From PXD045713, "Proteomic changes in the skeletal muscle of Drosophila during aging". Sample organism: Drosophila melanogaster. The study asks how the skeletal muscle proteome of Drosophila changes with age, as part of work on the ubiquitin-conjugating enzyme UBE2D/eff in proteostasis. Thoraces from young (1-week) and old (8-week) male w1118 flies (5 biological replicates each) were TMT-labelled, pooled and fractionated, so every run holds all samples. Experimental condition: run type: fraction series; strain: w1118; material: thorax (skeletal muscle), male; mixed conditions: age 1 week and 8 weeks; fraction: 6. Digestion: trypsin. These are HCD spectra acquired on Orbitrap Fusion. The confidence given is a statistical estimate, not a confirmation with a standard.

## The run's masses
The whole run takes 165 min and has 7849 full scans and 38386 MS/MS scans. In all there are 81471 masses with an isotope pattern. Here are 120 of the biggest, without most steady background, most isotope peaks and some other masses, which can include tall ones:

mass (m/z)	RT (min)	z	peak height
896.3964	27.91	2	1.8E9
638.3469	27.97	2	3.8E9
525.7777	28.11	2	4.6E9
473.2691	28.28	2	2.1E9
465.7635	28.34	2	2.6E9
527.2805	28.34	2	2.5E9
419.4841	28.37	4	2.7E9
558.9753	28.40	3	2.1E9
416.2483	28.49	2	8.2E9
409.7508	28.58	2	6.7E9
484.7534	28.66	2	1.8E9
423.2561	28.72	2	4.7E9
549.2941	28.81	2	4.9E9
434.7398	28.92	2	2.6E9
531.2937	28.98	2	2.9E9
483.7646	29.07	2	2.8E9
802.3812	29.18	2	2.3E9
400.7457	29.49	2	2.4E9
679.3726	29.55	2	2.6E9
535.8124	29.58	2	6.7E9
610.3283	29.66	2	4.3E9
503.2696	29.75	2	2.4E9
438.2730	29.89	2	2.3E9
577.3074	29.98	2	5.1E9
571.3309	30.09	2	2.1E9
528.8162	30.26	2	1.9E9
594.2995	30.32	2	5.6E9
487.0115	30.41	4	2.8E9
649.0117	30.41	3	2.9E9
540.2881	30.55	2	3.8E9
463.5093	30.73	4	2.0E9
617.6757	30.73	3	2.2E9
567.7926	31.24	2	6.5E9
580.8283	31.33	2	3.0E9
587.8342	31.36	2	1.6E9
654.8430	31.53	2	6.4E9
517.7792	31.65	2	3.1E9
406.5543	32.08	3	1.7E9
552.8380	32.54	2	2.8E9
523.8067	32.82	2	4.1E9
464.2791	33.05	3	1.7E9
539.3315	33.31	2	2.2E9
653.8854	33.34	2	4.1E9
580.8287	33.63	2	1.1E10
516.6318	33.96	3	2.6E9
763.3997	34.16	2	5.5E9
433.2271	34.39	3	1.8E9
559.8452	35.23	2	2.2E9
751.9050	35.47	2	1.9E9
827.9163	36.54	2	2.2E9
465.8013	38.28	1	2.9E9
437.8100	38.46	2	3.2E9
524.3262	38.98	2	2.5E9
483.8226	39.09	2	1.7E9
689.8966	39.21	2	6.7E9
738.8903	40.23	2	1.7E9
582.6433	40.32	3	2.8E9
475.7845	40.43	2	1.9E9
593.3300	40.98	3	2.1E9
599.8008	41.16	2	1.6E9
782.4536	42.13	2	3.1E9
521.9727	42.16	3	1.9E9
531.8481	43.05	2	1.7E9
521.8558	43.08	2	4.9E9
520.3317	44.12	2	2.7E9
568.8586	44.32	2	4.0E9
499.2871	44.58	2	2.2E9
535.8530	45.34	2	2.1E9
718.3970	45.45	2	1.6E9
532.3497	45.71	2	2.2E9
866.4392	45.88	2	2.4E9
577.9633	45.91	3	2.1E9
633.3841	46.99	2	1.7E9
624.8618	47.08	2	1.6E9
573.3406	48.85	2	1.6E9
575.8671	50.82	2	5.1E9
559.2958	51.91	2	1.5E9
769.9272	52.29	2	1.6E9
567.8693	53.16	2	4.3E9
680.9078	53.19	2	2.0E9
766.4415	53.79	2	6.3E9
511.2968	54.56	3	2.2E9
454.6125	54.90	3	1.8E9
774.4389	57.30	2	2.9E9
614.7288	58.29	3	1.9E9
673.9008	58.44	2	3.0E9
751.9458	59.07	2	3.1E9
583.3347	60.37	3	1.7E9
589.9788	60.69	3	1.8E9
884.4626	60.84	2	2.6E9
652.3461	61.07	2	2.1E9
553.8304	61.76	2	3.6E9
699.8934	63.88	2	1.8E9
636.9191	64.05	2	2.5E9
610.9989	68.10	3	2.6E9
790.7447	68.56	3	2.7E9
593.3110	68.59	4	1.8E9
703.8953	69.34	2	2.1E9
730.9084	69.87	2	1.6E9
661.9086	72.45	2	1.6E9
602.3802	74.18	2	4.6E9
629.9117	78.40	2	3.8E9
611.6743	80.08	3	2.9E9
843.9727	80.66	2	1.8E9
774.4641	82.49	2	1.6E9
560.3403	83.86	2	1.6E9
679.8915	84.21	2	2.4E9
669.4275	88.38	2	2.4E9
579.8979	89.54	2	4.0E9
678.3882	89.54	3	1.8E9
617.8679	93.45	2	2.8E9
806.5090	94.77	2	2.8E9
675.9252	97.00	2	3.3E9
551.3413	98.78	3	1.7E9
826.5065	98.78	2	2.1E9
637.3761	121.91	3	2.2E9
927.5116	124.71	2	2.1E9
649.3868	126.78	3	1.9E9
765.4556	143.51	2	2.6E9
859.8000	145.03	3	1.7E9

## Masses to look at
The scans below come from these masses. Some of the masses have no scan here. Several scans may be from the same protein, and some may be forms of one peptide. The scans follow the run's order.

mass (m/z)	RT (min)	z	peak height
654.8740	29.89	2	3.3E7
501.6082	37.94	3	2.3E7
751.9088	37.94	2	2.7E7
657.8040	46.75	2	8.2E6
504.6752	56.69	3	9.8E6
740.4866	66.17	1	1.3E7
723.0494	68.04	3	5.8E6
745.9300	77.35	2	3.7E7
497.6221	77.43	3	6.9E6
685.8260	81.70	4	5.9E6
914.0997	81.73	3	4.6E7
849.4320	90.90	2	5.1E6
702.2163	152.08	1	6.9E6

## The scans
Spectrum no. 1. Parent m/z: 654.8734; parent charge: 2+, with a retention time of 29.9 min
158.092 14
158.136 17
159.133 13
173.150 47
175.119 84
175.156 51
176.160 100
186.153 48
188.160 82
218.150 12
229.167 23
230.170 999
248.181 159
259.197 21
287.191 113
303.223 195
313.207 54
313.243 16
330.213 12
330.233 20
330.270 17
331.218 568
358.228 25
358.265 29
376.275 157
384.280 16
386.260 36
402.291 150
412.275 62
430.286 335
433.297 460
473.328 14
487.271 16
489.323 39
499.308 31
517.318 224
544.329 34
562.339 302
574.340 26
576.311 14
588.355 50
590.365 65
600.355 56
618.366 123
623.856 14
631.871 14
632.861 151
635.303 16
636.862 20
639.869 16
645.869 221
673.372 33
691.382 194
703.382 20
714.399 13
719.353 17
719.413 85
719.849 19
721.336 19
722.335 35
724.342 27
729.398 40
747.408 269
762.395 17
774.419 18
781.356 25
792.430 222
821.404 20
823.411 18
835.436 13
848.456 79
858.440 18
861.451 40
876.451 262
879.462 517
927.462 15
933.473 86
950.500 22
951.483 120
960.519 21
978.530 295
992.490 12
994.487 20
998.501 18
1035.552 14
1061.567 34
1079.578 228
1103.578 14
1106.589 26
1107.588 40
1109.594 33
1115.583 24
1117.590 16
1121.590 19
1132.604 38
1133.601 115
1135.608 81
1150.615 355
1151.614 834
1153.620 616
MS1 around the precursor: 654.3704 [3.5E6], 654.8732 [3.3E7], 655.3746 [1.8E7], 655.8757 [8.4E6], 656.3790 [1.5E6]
Matches:
* (+229.16)-TVSTEEGK(+229.16) (confidence 99%)
Labelled peaks:
230.170 tag ion
303.223 a(1)
331.218 b(1)
358.265 y(1)-H2O
376.275 y(1)
402.291 a(2)
412.275 b(2)-H2O
430.286 b(2)
433.297 y(2)
489.323 a(3)
499.308 b(3)-H2O
517.318 b(3)
544.329 y(3)-H2O
562.339 y(3)
600.355 b(4)-H2O
618.366 b(4)
645.869 precursor-H2O^2+
673.372 y(4)-H2O
691.382 y(4)
719.413 a(5)
729.398 b(5)-H2O
747.408 b(5)
774.419 y(5)-H2O
792.430 y(5)
848.456 a(6)
858.440 b(6)-H2O
861.451 y(6)-H2O
876.451 b(6)
879.462 y(6)
933.473 b(7)
960.519 y(7)-H2O
978.530 y(7)

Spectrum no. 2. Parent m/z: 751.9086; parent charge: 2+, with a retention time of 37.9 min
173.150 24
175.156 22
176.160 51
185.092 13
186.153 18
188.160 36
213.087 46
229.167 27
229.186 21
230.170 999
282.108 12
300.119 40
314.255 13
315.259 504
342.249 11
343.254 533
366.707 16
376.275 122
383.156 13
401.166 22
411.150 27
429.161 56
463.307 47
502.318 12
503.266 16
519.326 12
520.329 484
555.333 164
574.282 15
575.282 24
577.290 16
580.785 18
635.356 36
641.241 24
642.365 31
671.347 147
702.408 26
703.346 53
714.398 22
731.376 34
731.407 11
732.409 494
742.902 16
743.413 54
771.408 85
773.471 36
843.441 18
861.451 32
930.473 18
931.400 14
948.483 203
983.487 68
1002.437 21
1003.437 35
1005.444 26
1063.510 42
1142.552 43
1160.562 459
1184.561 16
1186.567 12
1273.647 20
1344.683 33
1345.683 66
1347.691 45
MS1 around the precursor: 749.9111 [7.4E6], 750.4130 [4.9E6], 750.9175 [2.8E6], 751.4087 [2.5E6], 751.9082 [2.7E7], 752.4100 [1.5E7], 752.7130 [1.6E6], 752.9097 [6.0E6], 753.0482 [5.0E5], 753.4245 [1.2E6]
Matches:
* (+229.16)-IPDSEPDGSK(+229.16) (confidence 99%)
Labelled peaks:
185.092 int PD-CO
213.087 int PD
230.170 tag ion
282.108 int PDS-H2O
300.119 int PDS
315.259 a(1)
343.254 b(1)
366.707 y(5)^2+
376.275 y(1)
429.161 int PDSE
463.307 y(2)
502.318 y(3)-H2O
520.329 y(3)
555.333 b(3)
580.785 y(9)^2+
635.356 y(4)
641.241 int PDSEPD
642.365 b(4)
714.398 y(5)-H2O
732.409 y(5)
742.902 precursor-H2O^2+
743.413 a(5)
771.408 b(5)
843.441 y(6)-H2O
861.451 y(6)
930.473 y(7)-H2O
948.483 y(7)
983.487 b(7)
1063.510 y(8)
1142.552 y(9)-H2O
1160.562 y(9)

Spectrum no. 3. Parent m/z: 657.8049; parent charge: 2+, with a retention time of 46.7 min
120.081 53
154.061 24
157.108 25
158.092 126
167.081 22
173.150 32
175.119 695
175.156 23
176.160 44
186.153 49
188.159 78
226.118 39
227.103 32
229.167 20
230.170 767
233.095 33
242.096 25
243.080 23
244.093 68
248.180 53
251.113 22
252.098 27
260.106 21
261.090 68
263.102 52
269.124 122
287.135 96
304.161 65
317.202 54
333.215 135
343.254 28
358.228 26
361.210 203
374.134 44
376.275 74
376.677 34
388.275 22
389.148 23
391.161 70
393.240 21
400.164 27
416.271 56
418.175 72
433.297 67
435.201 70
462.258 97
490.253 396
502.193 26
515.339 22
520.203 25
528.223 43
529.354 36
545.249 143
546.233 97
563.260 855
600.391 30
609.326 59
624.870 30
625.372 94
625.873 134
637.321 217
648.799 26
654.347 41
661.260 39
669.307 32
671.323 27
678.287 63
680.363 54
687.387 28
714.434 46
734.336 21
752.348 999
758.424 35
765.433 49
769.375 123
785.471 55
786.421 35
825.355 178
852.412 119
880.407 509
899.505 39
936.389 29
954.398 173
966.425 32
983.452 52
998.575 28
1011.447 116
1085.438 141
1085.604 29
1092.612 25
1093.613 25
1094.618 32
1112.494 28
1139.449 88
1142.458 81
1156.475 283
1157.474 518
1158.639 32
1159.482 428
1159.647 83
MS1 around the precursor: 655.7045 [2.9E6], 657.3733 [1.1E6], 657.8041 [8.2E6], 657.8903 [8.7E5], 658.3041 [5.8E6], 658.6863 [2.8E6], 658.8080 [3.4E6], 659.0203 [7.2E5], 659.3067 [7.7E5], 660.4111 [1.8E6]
Matches:
* (+229.16)-MEFDQMER (confidence 99%)
Labelled peaks:
120.081 F immonium
157.108 y(1)-H2O
158.092 y(1)-NH3
175.119 y(1)
230.170 tag ion
233.095 int ME-CO
243.080 int ME-H2O
244.093 int DQ
260.106 int QM
261.090 int ME
263.102 int FD
287.135 y(2)-NH3
304.161 y(2)
333.215 a(1)
361.210 b(1)
389.148 int QME
391.161 int FDQ
418.175 y(3)-NH3
435.201 y(3)
462.258 a(2)
490.253 b(2)
520.203 int EFDQ
545.249 y(4)-H2O
546.233 y(4)-NH3
563.260 y(4)
609.326 a(3)
637.321 b(3)
648.799 precursor-H2O^2+
661.260 y(5)-NH3
678.287 y(5)
734.336 b(4)-H2O
752.348 b(4)
825.355 y(6)
852.412 a(5)
880.407 b(5)
936.389 y(7)-H2O
954.398 y(7)
983.452 a(6)
1011.447 b(6)

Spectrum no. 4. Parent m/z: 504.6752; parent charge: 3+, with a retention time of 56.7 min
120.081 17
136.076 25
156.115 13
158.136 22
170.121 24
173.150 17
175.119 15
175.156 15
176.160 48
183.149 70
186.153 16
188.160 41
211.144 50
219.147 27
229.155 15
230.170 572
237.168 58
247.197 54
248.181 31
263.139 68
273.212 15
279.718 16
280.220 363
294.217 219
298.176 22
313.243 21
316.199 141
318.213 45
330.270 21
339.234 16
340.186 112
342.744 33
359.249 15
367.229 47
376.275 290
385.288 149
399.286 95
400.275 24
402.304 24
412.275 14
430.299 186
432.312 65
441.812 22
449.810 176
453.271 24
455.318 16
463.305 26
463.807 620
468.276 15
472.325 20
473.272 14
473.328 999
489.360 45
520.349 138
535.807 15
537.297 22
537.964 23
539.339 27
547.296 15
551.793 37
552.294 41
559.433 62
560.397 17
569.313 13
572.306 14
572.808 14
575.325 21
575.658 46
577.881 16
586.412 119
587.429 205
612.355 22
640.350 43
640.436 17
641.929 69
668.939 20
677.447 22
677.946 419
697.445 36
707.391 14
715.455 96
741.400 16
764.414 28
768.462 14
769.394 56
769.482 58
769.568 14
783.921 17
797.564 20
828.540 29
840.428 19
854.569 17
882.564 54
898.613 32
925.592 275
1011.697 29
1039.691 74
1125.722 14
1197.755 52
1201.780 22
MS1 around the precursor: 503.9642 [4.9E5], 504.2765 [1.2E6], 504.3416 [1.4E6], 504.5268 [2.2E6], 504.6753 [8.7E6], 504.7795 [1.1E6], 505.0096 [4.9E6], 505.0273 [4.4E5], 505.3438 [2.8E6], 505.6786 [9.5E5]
Matches:
* (+229.16)-K(+229.16)PIEIPK(+229.16) (confidence 99%)
Labelled peaks:
183.149 int PI-CO
211.144 int PI
230.170 tag ion
237.168 y(2)^2+
294.217 b(1)^2+
340.186 int PIE
342.744 b(2)^2+
359.249 y(1)-NH3
376.275 y(1)
399.286 b(3)^2+
453.271 int PIEI
455.318 y(2)-H2O
463.807 b(4)^2+
473.328 y(2)
520.349 b(5)^2+
559.433 a(1)
586.412 y(3)
587.429 b(1)
697.445 y(4)-H2O
715.455 y(4)
769.568 a(3)
797.564 b(3)
828.540 y(5)
925.592 y(6)
1011.697 a(5)
1039.691 b(5)

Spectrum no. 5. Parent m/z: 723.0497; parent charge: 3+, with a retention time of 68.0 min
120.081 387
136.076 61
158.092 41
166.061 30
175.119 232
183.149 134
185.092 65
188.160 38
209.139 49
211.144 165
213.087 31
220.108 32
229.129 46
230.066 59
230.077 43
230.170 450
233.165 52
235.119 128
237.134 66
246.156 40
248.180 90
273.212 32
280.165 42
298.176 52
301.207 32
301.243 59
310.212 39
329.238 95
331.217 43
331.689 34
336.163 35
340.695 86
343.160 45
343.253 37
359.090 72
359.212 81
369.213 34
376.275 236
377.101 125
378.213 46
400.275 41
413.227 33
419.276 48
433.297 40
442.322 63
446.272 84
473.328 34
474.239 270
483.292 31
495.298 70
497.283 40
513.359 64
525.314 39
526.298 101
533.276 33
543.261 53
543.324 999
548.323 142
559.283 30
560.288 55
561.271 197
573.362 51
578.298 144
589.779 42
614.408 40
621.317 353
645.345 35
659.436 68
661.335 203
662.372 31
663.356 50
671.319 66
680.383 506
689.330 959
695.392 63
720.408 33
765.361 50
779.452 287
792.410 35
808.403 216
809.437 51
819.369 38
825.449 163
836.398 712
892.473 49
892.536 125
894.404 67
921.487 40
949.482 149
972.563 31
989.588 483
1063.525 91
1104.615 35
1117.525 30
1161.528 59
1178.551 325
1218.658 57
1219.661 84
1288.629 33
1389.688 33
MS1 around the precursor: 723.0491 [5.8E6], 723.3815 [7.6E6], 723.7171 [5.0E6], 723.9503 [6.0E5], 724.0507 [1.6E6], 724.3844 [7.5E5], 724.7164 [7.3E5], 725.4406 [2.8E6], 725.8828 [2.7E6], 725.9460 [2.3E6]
Matches:
* (+229.16)-EDSQFINDPLVHPSIAR (confidence 99%)
Labelled peaks:
120.081 F immonium
158.092 y(1)-NH3
175.119 y(1)
183.149 int PL-CO
185.092 int PS
209.139 int VH-CO
211.144 int PL
213.087 int DP
229.129 y(2)-NH3
230.077 int ND
230.170 tag ion
235.119 int HP
237.134 int VH
246.156 y(2)
280.165 int PSI-H2O
298.176 int PSI
310.212 int PLV
331.217 a(1)
331.689 y(6)-H2O^2+
340.695 y(6)^2+
343.160 int IND
359.212 b(1)
369.213 int PSIA
446.272 y(4)
474.239 b(2)
495.298 y(9)^2+
525.314 y(5)-H2O
526.298 y(5)-NH3
533.276 a(3)
543.261 b(3)-H2O
543.324 y(5)
561.271 b(3)
661.335 a(4)
662.372 y(6)-H2O
663.356 y(6)-NH3
671.319 b(4)-H2O
680.383 y(6)
689.330 b(4)
779.452 y(7)
808.403 a(5)
819.369 b(5)-NH3
836.398 b(5)
892.536 y(8)
921.487 a(6)
949.482 b(6)
972.563 y(9)-NH3
989.588 y(9)
1063.525 b(7)
1104.615 y(10)
1161.528 b(8)-NH3
1178.551 b(8)
1218.658 y(11)
1219.661 y(11) M+1

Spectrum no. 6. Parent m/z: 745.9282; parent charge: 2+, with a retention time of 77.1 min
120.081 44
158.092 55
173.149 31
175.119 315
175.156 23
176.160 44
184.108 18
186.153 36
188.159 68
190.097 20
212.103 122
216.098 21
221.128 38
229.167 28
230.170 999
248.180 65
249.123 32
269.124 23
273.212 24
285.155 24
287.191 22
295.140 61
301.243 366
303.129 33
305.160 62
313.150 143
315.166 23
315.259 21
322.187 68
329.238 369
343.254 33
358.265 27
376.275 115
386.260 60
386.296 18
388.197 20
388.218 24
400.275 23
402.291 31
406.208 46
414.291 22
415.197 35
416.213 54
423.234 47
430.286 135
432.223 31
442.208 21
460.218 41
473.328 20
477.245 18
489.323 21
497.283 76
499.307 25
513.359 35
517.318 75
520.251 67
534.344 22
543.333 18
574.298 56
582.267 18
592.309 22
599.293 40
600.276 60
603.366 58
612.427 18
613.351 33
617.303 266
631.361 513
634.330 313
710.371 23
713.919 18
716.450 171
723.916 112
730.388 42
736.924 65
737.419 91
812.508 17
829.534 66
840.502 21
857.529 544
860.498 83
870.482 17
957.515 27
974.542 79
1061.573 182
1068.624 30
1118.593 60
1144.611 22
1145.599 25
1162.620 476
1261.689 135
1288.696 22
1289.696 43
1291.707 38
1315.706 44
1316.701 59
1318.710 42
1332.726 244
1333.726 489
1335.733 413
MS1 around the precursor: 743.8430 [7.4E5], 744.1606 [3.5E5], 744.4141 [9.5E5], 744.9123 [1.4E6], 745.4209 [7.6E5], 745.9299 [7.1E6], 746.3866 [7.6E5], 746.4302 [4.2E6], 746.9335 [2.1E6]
Matches:
* (+229.16)-VTSNLLPNTFR (confidence 99%)
Labelled peaks:
120.081 F immonium
158.092 y(1)-NH3
175.119 y(1)
184.108 int PN-CO
212.103 int PN
216.098 int NT
221.128 int TF-CO
230.170 tag ion
249.123 int TF
295.140 int PNT-H2O
301.243 a(1)
303.129 int TSN
305.160 y(2)-NH3
313.150 int PNT
315.166 int SNL
322.187 y(2)
329.238 b(1)
402.291 a(2)
406.208 y(3)-NH3
416.213 int TSNL
423.234 y(3)
430.286 b(2)
460.218 int PNTF
489.323 a(3)
499.307 b(3)-H2O
517.318 b(3)
520.251 y(4)-NH3
603.366 a(4)
613.351 b(4)-H2O
617.303 y(5)-NH3
631.361 b(4)
634.330 y(5)
730.388 y(6)-NH3
736.924 precursor-H2O^2+
737.419 precursor-NH3^2+
829.534 a(6)
840.502 b(6)-NH3
857.529 b(6)
860.498 y(7)
957.515 y(8)-NH3
974.542 y(8)
1061.573 y(9)
1068.624 b(8)
1144.611 y(10)-H2O
1145.599 y(10)-NH3
1162.620 y(10)

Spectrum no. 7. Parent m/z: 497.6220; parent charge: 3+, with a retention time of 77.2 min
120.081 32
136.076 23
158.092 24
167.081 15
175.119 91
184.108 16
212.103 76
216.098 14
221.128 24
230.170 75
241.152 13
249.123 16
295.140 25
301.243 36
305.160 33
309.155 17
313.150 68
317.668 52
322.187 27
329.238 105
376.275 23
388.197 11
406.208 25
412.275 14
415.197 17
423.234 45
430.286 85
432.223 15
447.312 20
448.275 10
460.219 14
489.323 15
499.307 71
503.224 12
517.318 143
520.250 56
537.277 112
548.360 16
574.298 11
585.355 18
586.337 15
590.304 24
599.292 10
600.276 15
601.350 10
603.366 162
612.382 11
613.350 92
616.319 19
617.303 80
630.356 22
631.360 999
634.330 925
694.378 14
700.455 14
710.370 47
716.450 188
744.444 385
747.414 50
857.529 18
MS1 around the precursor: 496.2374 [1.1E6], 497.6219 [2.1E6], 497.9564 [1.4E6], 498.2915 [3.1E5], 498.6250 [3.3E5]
The same neutral mass as scan 6, in a different charge state and at about the same time. Recurring here: scan 6's b(2), b(3), b(4), b(6), y(1), y(2), y(3) and y(5).
Matches:
* (+229.16)-VTSNLLPNTFR (confidence 99%)
Labelled peaks:
120.081 F immonium
158.092 y(1)-NH3
175.119 y(1)
184.108 int PN-CO
212.103 int PN
216.098 int NT
221.128 int TF-CO
230.170 tag ion
249.123 int TF
295.140 int PNT-H2O
301.243 a(1)
305.160 y(2)-NH3
309.155 y(5)-NH3^2+
313.150 int PNT
317.668 y(5)^2+
322.187 y(2)
329.238 b(1)
406.208 y(3)-NH3
412.275 b(2)-H2O
423.234 y(3)
430.286 b(2)
460.219 int PNTF
489.323 a(3)
499.307 b(3)-H2O
517.318 b(3)
520.250 y(4)-NH3
537.277 y(4)
603.366 a(4)
613.350 b(4)-H2O
616.319 y(5)-H2O
617.303 y(5)-NH3
631.360 b(4)
634.330 y(5)
716.450 a(5)
744.444 b(5)
747.414 y(6)
857.529 b(6)

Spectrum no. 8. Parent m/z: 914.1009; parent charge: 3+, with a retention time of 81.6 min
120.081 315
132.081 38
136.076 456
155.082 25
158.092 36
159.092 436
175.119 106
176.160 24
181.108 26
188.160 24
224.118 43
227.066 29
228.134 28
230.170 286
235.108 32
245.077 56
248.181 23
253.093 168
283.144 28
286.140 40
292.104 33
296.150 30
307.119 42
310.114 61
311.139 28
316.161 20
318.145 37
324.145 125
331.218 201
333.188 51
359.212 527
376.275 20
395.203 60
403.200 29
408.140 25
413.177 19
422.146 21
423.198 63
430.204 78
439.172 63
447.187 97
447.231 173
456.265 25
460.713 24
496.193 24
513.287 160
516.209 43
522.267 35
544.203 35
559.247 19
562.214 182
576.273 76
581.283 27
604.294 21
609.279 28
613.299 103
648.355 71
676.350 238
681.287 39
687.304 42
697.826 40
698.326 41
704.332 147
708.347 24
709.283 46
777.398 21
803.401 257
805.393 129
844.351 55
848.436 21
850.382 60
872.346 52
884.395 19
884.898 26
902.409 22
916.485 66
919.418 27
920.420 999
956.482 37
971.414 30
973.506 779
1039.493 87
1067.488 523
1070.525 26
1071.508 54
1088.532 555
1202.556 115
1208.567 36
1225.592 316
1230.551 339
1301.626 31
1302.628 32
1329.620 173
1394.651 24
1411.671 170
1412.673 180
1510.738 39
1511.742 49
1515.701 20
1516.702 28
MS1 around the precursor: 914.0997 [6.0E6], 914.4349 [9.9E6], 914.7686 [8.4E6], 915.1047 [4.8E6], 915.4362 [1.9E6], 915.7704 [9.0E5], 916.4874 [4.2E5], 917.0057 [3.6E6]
Matches:
* (+229.16)-EPGYEDFYVWHDGIVQENGTR (confidence 99%)
Labelled peaks:
120.081 F immonium
136.076 Y immonium
155.082 int PG
158.092 y(1)-NH3
159.092 W immonium
175.119 y(1)
224.118 y(4)^2+
227.066 int ED-H2O
228.134 int VQ
230.170 tag ion
245.077 int ED
253.093 int HD
283.144 int FY-CO
286.140 int DGI
296.150 int WH-CO
310.114 int HDG
311.139 int FY
316.161 y(3)-NH3
318.145 int PGY
324.145 int WH
331.218 a(1)
333.188 y(3)
359.212 b(1)
408.140 int YED
423.198 int HDGI
430.204 y(4)-NH3
439.172 int WHD
447.187 int PGYE
447.231 y(4)
456.265 b(2)
496.193 int WHDG
513.287 b(3)
559.247 y(5)-NH3
562.214 int PGYED
576.273 y(5)
604.294 y(11)-H2O^2+
613.299 y(11)^2+
648.355 a(4)
676.350 b(4)
687.304 y(6)-NH3
697.826 y(12)-NH3^2+
698.326 y(12)-NH3^2+ M+1
704.332 y(6)
709.283 int PGYEDF
777.398 a(5)
803.401 y(7)
805.393 b(5)
884.395 b(12)^2+
884.898 b(12)^2+ M+1
902.409 b(6)-H2O
916.485 y(8)
920.420 b(6)
956.482 y(9)-NH3
973.506 y(9)
1039.493 a(7)
1067.488 b(7)
1070.525 y(10)-H2O
1071.508 y(10)-NH3
1088.532 y(10)
1202.556 a(8)
1208.567 y(11)-NH3
1225.592 y(11)
1230.551 b(8)
1301.626 a(9)
1302.628 a(9) M+1
1329.620 b(9)
1394.651 y(12)-NH3
1411.671 y(12)
1412.673 y(12) M+1
1510.738 y(13)
1511.742 y(13) M+1
1515.701 b(10)
1516.702 b(10) M+1

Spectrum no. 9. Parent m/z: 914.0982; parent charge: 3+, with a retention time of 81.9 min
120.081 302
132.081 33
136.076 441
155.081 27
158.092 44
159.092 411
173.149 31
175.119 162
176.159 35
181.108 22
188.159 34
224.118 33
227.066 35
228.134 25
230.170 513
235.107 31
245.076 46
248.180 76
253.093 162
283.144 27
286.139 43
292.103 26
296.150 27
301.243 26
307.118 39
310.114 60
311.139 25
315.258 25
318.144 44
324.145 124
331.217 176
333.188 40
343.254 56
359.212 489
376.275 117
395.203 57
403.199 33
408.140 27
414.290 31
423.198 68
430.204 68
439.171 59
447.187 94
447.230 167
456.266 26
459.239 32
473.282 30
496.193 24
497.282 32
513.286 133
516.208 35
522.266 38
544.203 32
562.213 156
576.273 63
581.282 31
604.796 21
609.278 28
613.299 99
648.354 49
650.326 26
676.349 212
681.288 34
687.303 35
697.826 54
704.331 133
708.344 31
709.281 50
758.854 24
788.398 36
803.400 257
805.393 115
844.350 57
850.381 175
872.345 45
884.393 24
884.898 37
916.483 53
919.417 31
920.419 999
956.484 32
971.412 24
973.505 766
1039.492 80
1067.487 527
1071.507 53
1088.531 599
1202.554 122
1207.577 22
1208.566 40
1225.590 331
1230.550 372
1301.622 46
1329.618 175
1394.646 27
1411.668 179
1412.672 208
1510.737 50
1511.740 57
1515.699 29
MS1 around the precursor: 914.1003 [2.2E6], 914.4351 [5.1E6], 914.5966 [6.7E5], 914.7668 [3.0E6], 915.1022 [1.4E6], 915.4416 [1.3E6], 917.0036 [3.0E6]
Same precursor as scan 8 and at about the same time. Recurring here: that scan's y(7), y(8), y(9), y(10), y(11), y(11)^2+, y(12) and y(13).
Matches:
* (+229.16)-EPGYEDFYVWHDGIVQENGTR (confidence 99%)
Labelled peaks:
120.081 F immonium
136.076 Y immonium
155.081 int PG
158.092 y(1)-NH3
159.092 W immonium
175.119 y(1)
224.118 y(4)^2+
227.066 int ED-H2O
228.134 int VQ
230.170 tag ion
245.076 int ED
253.093 int HD
283.144 int FY-CO
286.139 int DGI
296.150 int WH-CO
310.114 int HDG
311.139 int FY
318.144 int PGY
324.145 int WH
331.217 a(1)
333.188 y(3)
359.212 b(1)
408.140 int YED
423.198 int HDGI
430.204 y(4)-NH3
439.171 int WHD
447.187 int PGYE
447.230 y(4)
456.266 b(2)
496.193 int WHDG
513.286 b(3)
562.213 int PGYED
576.273 y(5)
613.299 y(11)^2+
648.354 a(4)
676.349 b(4)
687.303 y(6)-NH3
697.826 y(12)-NH3^2+
704.331 y(6)
709.281 int PGYEDF
803.400 y(7)
805.393 b(5)
884.393 b(12)^2+
884.898 b(12)^2+ M+1
916.483 y(8)
920.419 b(6)
956.484 y(9)-NH3
973.505 y(9)
1039.492 a(7)
1067.487 b(7)
1071.507 y(10)-NH3
1088.531 y(10)
1202.554 a(8)
1207.577 y(11)-H2O
1208.566 y(11)-NH3
1225.590 y(11)
1230.550 b(8)
1301.622 a(9)
1329.618 b(9)
1394.646 y(12)-NH3
1411.668 y(12)
1412.672 y(12) M+1
1510.737 y(13)
1511.740 y(13) M+1
1515.699 b(10)

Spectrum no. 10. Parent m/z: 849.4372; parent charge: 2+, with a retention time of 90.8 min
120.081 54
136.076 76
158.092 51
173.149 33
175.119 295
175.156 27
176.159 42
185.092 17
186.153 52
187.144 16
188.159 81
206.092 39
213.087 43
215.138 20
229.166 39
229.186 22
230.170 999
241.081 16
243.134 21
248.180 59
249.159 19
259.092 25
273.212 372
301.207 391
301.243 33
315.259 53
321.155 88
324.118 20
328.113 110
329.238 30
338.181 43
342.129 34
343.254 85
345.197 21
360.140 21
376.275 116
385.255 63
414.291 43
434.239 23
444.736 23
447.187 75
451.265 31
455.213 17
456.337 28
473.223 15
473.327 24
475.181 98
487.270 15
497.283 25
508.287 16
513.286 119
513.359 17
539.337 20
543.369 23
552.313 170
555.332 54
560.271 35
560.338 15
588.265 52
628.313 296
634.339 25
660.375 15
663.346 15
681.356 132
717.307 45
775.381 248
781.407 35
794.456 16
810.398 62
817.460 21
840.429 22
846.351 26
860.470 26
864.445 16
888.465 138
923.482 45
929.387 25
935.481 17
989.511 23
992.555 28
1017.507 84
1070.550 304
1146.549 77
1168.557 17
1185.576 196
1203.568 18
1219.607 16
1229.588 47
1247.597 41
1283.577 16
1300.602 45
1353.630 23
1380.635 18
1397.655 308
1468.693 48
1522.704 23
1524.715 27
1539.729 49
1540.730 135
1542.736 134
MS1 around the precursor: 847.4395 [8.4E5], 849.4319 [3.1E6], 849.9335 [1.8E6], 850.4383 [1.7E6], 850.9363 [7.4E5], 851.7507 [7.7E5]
Matches:
* (+229.16)-APDDFIEETLYR (confidence 90%)
Labelled peaks:
120.081 F immonium
136.076 Y immonium
158.092 y(1)-NH3
175.119 y(1)
185.092 int PD-CO
187.144 int TL-CO
213.087 int PD
215.138 int TL
230.170 tag ion
241.081 int EE-H2O
243.134 int IE
259.092 int EE
273.212 a(1)
301.207 b(1)
321.155 y(2)-NH3
328.113 int PDD
338.181 y(2)
342.129 int EET-H2O
360.140 int EET
434.239 y(3)-NH3
451.265 y(3)
473.223 int IEET
475.181 int PDDF
513.286 b(3)
552.313 y(4)
588.265 int PDDFI
628.313 b(4)
663.346 y(5)-H2O
681.356 y(5)
717.307 int PDDFIE
775.381 b(5)
810.398 y(6)
840.429 precursor-H2O^2+
860.470 a(6)
888.465 b(6)
923.482 y(7)
989.511 a(7)
1017.507 b(7)
1070.550 y(8)
1146.549 b(8)
1168.557 y(9)-NH3
1185.576 y(9)
1219.607 a(9)
1229.588 b(9)-H2O
1247.597 b(9)
1283.577 y(10)-NH3
1300.602 y(10)
1380.635 y(11)-NH3
1397.655 y(11)

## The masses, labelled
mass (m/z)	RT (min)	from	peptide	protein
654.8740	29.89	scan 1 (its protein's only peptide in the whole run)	(+229.16)-TVSTEEGK(+229.16)	Rheb (rests on one peptide)
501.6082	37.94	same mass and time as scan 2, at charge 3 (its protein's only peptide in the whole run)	(+229.16)-IPDSEPDGSK(+229.16)	Uncharacterized protein, isoform C (M9PHS8) (rests on one peptide)
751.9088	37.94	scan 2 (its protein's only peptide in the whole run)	(+229.16)-IPDSEPDGSK(+229.16)	Uncharacterized protein, isoform C (M9PHS8) (rests on one peptide)
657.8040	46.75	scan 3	(+229.16)-MEFDQMER	Atat
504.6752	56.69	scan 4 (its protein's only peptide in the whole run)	(+229.16)-K(+229.16)PIEIPK(+229.16)	FI19902p1 (H9ZYP1) (rests on one peptide)
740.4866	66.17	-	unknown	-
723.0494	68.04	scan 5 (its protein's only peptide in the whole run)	(+229.16)-EDSQFINDPLVHPSIAR	eIF2Bdelta (rests on one peptide)
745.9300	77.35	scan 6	(+229.16)-VTSNLLPNTFR	Atat
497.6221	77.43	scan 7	(+229.16)-VTSNLLPNTFR	Atat
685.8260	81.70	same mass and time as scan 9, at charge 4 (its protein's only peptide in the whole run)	(+229.16)-EPGYEDFYVWHDGIVQENGTR	alpha-glucosidase (A9UND4) (rests on one peptide)
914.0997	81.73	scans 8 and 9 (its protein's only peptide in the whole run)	(+229.16)-EPGYEDFYVWHDGIVQENGTR	alpha-glucosidase (A9UND4) (rests on one peptide)
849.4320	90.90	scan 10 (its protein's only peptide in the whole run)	(+229.16)-APDDFIEETLYR	nito (rests on one peptide)
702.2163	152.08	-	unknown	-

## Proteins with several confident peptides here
- Scans 3, 6 and 7: 2 peptides of Alpha-tubulin N-acetyltransferase 1 (Atat, Q9VSY4). These scans cover residues 19-29 and 401-408 of its 461 residues.